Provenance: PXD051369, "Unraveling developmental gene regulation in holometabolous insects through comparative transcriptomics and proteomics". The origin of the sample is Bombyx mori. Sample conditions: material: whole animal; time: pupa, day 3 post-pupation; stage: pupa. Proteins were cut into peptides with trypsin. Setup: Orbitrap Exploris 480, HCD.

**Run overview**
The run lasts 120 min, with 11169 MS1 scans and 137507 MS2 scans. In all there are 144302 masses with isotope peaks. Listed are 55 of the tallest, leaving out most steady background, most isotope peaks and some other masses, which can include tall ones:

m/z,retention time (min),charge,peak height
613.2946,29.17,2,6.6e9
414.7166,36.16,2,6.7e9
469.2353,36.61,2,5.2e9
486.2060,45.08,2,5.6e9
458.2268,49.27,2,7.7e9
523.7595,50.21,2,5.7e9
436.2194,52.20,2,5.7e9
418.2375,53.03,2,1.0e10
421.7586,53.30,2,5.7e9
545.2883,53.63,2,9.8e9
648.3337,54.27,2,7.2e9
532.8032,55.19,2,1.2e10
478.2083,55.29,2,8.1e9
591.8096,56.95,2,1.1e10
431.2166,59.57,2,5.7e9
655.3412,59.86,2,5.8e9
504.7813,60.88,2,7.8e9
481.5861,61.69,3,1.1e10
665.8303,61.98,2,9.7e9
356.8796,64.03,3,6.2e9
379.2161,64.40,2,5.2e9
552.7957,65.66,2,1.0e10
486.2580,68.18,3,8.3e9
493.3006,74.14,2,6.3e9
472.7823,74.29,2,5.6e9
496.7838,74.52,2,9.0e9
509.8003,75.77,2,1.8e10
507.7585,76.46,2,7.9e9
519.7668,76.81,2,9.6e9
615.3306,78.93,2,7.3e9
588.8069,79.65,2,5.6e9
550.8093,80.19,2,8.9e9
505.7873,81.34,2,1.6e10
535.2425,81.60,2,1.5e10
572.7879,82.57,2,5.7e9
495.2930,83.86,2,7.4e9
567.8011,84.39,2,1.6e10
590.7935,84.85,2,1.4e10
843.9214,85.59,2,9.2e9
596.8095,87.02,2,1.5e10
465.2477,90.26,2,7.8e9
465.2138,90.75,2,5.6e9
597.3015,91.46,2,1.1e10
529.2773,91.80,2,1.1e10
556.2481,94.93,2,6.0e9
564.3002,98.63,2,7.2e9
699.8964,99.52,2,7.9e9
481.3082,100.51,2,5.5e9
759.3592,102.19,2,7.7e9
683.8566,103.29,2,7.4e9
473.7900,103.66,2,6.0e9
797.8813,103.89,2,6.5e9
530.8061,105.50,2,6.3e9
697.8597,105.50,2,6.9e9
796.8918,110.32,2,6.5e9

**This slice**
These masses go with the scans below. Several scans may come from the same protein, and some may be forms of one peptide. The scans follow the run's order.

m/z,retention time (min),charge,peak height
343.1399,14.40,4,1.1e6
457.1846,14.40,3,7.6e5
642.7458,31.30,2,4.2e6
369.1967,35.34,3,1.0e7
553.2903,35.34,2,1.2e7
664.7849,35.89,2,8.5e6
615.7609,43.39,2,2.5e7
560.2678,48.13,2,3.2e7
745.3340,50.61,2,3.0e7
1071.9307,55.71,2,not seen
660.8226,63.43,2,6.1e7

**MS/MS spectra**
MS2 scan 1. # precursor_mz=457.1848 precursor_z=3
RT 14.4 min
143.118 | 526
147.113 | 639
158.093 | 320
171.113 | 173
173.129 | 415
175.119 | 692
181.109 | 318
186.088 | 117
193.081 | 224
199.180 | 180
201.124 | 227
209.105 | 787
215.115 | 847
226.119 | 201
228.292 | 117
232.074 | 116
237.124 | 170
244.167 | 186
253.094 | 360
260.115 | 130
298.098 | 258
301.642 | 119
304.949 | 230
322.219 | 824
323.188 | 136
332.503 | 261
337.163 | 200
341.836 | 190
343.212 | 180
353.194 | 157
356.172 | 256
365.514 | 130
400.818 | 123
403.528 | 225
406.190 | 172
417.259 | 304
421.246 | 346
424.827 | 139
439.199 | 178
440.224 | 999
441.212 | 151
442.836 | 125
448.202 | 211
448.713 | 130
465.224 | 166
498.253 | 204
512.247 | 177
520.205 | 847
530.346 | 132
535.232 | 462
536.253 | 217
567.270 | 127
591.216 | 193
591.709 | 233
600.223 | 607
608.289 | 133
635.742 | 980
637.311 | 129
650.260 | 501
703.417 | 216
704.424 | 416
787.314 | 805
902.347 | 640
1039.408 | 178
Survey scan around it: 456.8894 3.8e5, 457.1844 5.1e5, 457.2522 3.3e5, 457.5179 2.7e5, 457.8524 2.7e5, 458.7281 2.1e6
Ion assignments: 175.119: y1 | 406.190: y3 | 535.232: y4 | 650.260: y5 | 787.314: y6 | 902.347: y7 | 1039.408: y8 | 520.205: y8++ | 600.223: y9++ | 635.742: y10++ | 171.113: b2 | 158.093: y1-NH3 | 591.216: y9-H2O++ | 591.709: y9-NH3++ | 143.118: a2
Proposed peptide: VAC(cam)HDHDEC(cam)AR
Confidence: 99%
Protein: Dumpy (692894, A0A8R2QU45)

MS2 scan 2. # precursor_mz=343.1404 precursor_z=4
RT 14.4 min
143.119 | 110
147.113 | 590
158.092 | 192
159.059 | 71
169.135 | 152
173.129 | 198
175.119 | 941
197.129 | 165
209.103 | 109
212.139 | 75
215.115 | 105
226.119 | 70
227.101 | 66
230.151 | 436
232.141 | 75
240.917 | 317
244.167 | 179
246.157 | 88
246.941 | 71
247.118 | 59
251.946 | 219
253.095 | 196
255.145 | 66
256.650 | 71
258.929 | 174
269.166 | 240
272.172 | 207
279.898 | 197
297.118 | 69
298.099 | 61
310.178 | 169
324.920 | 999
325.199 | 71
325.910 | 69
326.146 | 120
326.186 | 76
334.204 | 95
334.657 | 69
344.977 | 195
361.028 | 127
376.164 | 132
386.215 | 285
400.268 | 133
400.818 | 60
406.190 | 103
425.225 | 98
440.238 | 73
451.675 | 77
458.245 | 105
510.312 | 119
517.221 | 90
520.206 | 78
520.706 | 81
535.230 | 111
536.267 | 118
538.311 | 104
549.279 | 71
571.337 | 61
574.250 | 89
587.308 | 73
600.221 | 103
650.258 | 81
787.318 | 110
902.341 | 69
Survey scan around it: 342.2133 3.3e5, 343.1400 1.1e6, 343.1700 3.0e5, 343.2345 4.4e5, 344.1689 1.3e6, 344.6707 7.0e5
Same neutral mass as scan 1, in a different charge state and at about the same time. Shared peaks include that scan's y1, y3, y4, y5, y6, y7, y8++ and y9++.
Ion assignments: 175.119: y1 | 246.157: y2 | 406.190: y3 | 535.230: y4 | 650.258: y5 | 787.318: y6 | 902.341: y7 | 451.675: y7++ | 520.206: y8++ | 600.221: y9++ | 158.092: y1-NH3 | 517.221: y4-H2O | 143.119: a2 | 520.706: y8++ 13C
Proposed peptide: VAC(cam)HDHDEC(cam)AR
Confidence: 99%
Protein: Dumpy (692894, A0A8R2QU45)

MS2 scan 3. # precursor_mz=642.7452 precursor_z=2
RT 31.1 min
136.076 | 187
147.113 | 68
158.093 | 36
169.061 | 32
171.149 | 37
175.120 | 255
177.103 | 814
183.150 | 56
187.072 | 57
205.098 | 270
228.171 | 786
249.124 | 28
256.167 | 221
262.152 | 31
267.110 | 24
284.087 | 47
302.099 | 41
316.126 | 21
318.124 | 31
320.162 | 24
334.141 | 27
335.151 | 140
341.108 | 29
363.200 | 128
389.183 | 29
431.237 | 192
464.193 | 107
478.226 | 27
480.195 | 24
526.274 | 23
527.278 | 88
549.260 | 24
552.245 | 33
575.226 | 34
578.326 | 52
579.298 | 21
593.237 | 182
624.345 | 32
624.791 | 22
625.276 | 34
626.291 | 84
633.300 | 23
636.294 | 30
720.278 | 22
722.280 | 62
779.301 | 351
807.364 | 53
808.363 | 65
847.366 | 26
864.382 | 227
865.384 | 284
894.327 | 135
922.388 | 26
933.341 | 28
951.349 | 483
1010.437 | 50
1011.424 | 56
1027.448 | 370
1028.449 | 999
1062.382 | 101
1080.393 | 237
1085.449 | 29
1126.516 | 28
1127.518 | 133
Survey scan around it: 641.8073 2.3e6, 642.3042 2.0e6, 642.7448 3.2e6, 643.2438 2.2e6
Ion assignments: 175.120: y1 | 335.151: y2 | 464.193: y3 | 593.237: y4 | 722.280: y5 | 779.301: y6 | 894.327: y7 | 951.349: y8 | 1080.393: y9 | 205.098: b2 | 334.141: b3 | 158.093: y1-NH3 | 318.124: y2-NH3 | 575.226: y4-H2O | 933.341: y8-H2O | 1062.382: y9-H2O | 177.103: a2 | 169.061: internal EG-H2O | 187.072: internal EG | 284.087: internal EGD-H2O | 302.099: internal EGD
Proposed peptide: GFEGDGEEEC(cam)R
Confidence: 99%
Protein: Dumpy (692894, A0A8R2QU45)

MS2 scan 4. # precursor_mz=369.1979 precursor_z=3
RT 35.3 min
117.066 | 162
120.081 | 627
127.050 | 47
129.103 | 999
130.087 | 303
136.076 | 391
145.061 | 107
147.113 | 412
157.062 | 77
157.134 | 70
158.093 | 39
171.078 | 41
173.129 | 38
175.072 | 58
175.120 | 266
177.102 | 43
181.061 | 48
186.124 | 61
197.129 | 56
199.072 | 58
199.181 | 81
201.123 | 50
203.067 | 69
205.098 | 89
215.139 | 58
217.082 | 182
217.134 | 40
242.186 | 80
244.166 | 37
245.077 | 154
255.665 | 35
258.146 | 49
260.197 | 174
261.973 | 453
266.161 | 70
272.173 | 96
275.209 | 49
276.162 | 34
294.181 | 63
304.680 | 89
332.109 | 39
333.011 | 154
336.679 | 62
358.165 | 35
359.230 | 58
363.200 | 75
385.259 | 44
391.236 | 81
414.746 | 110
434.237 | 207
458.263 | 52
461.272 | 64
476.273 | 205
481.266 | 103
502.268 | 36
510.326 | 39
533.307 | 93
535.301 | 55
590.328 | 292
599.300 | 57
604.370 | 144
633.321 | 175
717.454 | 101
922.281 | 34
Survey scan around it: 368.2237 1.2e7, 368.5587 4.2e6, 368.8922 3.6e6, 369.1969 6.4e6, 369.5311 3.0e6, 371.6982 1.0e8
Ion assignments: 147.113: y1 | 260.197: y2 | 476.273: y4 | 604.370: y5 | 717.454: y6 | 359.230: y6++ | 481.266: y8++ | 145.061: b2 | 129.103: y1-H2O | 130.087: y1-NH3 | 242.186: y2-H2O | 458.263: y4-H2O | 414.746: y7-H2O++ | 127.050: b2-H2O | 117.066: a2 | 332.109: internal SDE | 358.165: internal DEL
Proposed peptide: GSDELKSELK
Confidence: 99%
Protein: Dumpy (692894, A0A8R2QU45)

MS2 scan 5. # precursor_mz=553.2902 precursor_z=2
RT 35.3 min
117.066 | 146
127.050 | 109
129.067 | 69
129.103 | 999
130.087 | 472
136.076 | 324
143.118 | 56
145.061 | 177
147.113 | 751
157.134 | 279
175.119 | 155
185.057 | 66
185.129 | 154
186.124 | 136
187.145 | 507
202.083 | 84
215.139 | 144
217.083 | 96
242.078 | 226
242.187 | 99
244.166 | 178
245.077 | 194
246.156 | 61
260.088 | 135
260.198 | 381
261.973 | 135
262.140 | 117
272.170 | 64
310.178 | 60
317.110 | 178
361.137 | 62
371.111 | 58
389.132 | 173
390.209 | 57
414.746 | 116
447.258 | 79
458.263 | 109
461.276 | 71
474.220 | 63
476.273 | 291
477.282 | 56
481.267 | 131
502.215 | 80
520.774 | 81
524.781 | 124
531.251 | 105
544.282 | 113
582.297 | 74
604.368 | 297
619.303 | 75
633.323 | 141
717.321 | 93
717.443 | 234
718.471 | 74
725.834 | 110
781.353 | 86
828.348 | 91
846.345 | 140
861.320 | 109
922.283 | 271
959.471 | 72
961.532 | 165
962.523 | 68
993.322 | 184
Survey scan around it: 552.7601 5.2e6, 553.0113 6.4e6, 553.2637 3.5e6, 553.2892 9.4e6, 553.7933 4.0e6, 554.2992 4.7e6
Same neutral mass as scan 4, at another charge and at about the same time. The peaks in common include scan 4's b2, y1, y2, y4, y5 and y8++.
Ion assignments: 147.113: y1 | 260.198: y2 | 476.273: y4 | 604.368: y5 | 481.267: y8++ | 524.781: y9++ | 145.061: b2 | 260.088: b3 | 389.132: b4 | 502.215: b5 | 959.471: b9 | 129.103: y1-H2O | 130.087: y1-NH3 | 242.187: y2-H2O | 458.263: y4-H2O | 414.746: y7-H2O++ | 127.050: b2-H2O | 242.078: b3-H2O | 117.066: a2 | 361.137: a4 | 474.220: a5 | 544.282: prec-H2O++ | 217.083: internal SE | 245.077: internal DE
Proposed peptide: GSDELKSELK
Confidence: 99%
Protein: Dumpy (692894, A0A8R2QU45)

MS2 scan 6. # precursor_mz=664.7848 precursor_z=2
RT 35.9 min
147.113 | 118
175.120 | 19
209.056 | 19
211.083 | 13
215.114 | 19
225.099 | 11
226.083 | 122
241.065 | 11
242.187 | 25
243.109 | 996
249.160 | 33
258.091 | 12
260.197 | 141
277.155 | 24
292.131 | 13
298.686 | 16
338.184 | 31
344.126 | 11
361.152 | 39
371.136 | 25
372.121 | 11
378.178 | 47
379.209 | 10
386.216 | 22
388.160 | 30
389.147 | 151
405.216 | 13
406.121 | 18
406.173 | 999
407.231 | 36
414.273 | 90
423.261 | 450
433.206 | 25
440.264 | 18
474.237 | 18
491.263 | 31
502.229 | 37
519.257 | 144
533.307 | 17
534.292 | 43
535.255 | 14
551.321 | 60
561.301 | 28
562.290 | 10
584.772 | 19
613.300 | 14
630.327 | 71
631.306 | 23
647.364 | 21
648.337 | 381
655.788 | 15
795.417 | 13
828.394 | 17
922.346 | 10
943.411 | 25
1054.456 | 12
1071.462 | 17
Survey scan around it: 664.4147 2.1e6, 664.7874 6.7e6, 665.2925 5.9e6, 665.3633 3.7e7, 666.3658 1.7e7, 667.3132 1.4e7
Ion assignments: 147.113: y1 | 407.231: y3 | 828.394: y7 | 943.411: y8 | 1071.462: y9 | 584.772: y10++ | 258.091: b2 | 922.346: b8 | 1054.456: y9-NH3 | 655.788: prec-H2O++
Proposed peptide: C(cam)PQDYSGNPYK
Confidence: 90%
Protein: Dumpy (692894, A0A8R2QU45)

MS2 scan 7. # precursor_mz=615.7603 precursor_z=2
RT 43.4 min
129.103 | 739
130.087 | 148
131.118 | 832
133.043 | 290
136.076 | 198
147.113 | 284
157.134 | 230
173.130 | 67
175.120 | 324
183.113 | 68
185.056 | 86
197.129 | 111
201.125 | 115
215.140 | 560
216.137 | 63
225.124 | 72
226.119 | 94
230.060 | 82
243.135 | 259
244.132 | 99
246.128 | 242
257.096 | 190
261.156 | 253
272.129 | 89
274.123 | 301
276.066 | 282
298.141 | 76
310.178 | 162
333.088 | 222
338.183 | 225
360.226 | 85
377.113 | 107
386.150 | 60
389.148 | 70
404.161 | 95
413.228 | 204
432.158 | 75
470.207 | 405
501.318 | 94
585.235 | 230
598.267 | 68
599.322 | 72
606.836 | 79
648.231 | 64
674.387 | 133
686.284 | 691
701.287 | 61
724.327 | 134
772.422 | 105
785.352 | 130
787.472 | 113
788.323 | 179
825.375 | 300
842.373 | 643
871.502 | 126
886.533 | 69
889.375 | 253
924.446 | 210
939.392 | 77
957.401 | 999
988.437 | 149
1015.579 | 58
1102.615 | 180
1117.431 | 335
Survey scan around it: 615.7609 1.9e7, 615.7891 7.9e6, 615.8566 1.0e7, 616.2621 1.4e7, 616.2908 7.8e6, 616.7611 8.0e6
Ion assignments: 147.113: y1 | 310.178: y2 | 470.207: y3 | 585.235: y4 | 686.284: y5 | 785.352: y6 | 842.373: y7 | 957.401: y8 | 1117.431: y9 | 274.123: b2 | 389.148: b3 | 129.103: y1-H2O | 130.087: y1-NH3 | 939.392: y8-H2O | 246.128: a2 | 333.088: internal C(cam)DG | 377.113: internal TDC(cam) | 432.158: internal C(cam)DGV | 133.043: imm(C(cam)) | 136.076: imm(Y)
Proposed peptide: LC(cam)DGVTDC(cam)YK
Confidence: 99%
Protein: Dumpy (692894, A0A8R2QU45)
Likely interfering peptide: KSEVITNVVNK/2 at m/z 615.86, with 261.156: y2 | 360.226: y3 | 674.387: y6 | 772.422: b7 | 787.472: y7 | 886.533: y8 | 1015.579: y9 | 1102.615: y10

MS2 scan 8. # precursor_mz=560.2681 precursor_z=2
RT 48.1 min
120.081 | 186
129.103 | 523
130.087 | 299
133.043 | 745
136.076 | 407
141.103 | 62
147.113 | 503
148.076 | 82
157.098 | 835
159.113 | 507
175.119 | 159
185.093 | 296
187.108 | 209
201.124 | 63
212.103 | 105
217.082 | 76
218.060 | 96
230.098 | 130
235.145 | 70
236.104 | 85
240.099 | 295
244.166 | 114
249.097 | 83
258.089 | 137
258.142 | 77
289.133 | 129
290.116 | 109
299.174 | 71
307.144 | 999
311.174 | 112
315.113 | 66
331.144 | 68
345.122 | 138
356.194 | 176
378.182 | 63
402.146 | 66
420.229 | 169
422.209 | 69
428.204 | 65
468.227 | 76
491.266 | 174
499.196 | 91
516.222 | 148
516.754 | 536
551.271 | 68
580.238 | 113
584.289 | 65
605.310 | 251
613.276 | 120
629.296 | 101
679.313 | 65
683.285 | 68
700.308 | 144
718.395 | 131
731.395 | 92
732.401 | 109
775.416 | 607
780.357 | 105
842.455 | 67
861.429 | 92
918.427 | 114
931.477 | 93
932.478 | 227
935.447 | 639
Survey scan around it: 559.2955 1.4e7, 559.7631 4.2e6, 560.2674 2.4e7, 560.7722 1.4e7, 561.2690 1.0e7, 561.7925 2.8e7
Ion assignments: 147.113: y1 | 307.144: y2 | 420.229: y3 | 491.266: y4 | 605.310: y5 | 718.395: y6 | 775.416: y7 | 935.447: y8 | 468.227: y8++ | 516.754: y9++ | 185.093: b2 | 345.122: b3 | 402.146: b4 | 700.308: b7 | 129.103: y1-H2O | 130.087: y1-NH3 | 289.133: y2-H2O | 290.116: y2-NH3 | 918.427: y8-NH3 | 683.285: b7-NH3 | 157.098: a2 | 218.060: internal C(cam)G | 299.174: internal LNA | 315.113: internal PC(cam)G | 331.144: internal C(cam)GL | 356.194: internal GLNA | 613.276: internal PC(cam)GLNA | 133.043: imm(C(cam))
Proposed peptide: SPC(cam)GLNAIC(cam)K
Confidence: 99%
Protein: Dumpy (692894, A0A8R2QU45)

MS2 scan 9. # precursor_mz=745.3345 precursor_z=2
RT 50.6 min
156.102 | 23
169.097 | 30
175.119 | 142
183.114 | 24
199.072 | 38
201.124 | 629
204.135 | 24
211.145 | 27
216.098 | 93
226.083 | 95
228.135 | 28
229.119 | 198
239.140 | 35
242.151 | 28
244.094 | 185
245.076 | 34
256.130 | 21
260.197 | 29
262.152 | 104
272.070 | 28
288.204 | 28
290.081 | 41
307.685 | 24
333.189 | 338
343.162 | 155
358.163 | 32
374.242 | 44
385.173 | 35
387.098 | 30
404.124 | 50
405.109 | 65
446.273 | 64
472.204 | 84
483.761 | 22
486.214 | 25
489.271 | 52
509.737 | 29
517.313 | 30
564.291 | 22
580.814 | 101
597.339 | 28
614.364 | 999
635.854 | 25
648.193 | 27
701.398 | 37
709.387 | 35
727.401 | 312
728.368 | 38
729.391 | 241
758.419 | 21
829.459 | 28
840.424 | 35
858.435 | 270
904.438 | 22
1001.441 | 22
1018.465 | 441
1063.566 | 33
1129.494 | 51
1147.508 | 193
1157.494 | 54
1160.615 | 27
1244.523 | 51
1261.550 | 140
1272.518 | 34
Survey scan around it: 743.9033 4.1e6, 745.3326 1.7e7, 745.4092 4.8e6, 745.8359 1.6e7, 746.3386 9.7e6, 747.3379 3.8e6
Ion assignments: 175.119: y1 | 262.152: y2 | 333.189: y3 | 446.273: y4 | 517.313: y5 | 614.364: y6 | 307.685: y6++ | 729.391: y7 | 858.435: y8 | 1018.465: y9 | 509.737: y9++ | 1147.508: y10 | 1261.550: y11 | 229.119: b2 | 343.162: b3 | 472.204: b4 | 597.339: y6-NH3 | 840.424: y8-H2O | 1001.441: y9-NH3 | 1129.494: y10-H2O | 1244.523: y11-NH3 | 201.124: a2 | 169.097: internal PA | 216.098: internal NE-CO | 226.083: internal NE-H2O | 228.135: internal IN | 244.094: internal NE | 245.076: internal ED | 272.070: internal EC(cam)-H2O | 290.081: internal EC(cam) | 387.098: internal C(cam)ED-H2O | 404.124: internal NEC(cam) | 405.109: internal C(cam)ED
Proposed peptide: DINEC(cam)EDPAIASR
Confidence: 99%
Protein: Dumpy (692894, A0A8R2QU45)

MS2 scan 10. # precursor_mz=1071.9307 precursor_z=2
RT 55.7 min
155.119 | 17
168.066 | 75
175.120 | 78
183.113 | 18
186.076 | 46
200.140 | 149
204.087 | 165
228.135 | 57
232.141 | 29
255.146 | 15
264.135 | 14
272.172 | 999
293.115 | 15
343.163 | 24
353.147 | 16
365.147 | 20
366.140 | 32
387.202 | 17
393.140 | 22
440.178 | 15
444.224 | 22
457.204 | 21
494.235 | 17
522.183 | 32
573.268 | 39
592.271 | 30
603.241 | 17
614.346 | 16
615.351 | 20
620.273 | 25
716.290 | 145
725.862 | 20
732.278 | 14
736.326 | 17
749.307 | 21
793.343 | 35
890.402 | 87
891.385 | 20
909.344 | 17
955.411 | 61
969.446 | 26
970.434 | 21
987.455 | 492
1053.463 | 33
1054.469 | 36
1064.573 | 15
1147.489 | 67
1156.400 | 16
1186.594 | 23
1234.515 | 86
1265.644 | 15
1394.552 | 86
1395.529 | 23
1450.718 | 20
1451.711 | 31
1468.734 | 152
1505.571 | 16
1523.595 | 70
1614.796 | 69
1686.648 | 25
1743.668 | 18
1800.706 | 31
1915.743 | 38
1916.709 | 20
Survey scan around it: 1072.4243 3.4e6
Ion assignments: 175.120: y1 | 272.172: y2 | 387.202: y3 | 444.224: y4 | 573.268: y5 | 736.326: y6 | 793.343: y7 | 890.402: y8 | 987.455: y9 | 494.235: y9++ | 1147.489: y10 | 1234.515: y11 | 1394.552: y12 | 1523.595: y13 | 1686.648: y14 | 1743.668: y15 | 1800.706: y16 | 1915.743: y17 | 228.135: b2 | 343.163: b3 | 457.204: b5 | 620.273: b6 | 749.307: b7 | 909.344: b8 | 1156.400: b10 | 255.146: y2-NH3 | 969.446: y9-H2O | 970.434: y9-NH3 | 1505.571: y13-H2O | 440.178: b5-NH3 | 603.241: b6-NH3 | 732.278: b7-NH3 | 200.140: a2 | 592.271: a6 | 293.115: internal YE | 393.140: internal DGGY
Proposed peptide: NIDGGYEC(cam)SC(cam)PPGYEGDPR
Confidence: 99%
Protein: Dumpy (692894, A0A8R2QU45)

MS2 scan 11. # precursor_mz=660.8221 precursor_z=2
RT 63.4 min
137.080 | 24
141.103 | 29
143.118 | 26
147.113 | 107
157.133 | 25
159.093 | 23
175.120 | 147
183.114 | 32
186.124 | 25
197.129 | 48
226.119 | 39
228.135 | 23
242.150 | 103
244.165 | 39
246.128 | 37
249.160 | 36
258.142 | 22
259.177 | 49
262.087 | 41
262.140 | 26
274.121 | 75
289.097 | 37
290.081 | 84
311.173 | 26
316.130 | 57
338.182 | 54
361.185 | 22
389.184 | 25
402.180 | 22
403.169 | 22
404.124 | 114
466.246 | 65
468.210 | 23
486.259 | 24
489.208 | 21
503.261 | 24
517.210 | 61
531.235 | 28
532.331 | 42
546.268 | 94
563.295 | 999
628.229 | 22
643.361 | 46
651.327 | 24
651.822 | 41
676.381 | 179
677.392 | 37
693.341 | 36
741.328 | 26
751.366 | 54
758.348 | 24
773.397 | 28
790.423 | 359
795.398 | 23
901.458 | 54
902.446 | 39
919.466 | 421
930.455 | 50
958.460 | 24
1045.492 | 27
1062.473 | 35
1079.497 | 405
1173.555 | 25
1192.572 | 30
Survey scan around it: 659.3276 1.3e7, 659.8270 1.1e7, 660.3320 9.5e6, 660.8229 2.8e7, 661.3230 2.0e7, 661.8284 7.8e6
Ion assignments: 175.120: y1 | 338.182: y2 | 466.246: y4 | 563.295: y5 | 676.381: y6 | 790.423: y7 | 919.466: y8 | 1079.497: y9 | 1192.572: y10 | 242.150: b3 | 402.180: b4 | 758.348: b7 | 546.268: y5-NH3 | 773.397: y7-NH3 | 901.458: y8-H2O | 902.446: y8-NH3 | 1062.473: y9-NH3 | 741.328: b7-NH3 | 651.822: prec-H2O++ | 226.119: internal PGA | 228.135: internal NL | 246.128: internal LC(cam)-CO | 262.087: internal C(cam)E-CO | 274.121: internal LC(cam) | 290.081: internal C(cam)E | 389.184: internal PGAY | 403.169: internal LC(cam)E | 404.124: internal C(cam)EN | 517.210: internal LC(cam)EN
Proposed peptide: GALC(cam)ENLPGAYR
Confidence: 99%
Protein: Dumpy (692894, A0A8R2QU45)

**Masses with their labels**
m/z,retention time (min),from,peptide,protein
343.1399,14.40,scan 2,VAC(cam)HDHDEC(cam)AR,Dumpy (A0A8R2QU45)
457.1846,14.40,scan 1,VAC(cam)HDHDEC(cam)AR,Dumpy (A0A8R2QU45)
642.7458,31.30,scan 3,GFEGDGEEEC(cam)R,Dumpy (A0A8R2QU45)
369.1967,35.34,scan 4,GSDELKSELK,Dumpy (A0A8R2QU45)
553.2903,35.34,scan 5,GSDELKSELK,Dumpy (A0A8R2QU45)
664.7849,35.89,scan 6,C(cam)PQDYSGNPYK,Dumpy (A0A8R2QU45)
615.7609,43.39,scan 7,LC(cam)DGVTDC(cam)YK,Dumpy (A0A8R2QU45)
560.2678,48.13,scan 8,SPC(cam)GLNAIC(cam)K,Dumpy (A0A8R2QU45)
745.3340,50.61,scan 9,DINEC(cam)EDPAIASR,Dumpy (A0A8R2QU45)
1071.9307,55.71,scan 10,NIDGGYEC(cam)SC(cam)PPGYEGDPR,Dumpy (A0A8R2QU45)
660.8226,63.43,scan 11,GALC(cam)ENLPGAYR,Dumpy (A0A8R2QU45)

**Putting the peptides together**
- Scans 1, 2, 3, 4, 5, 6, 7, 8, 9, 10 and 11: 9 peptides of Dumpy (692894, A0A8R2QU45). These scans cover residues 65-84, 161-173, 194-204, 264-293, 299-310, 797-806 and 816-826 of its 20696 residues.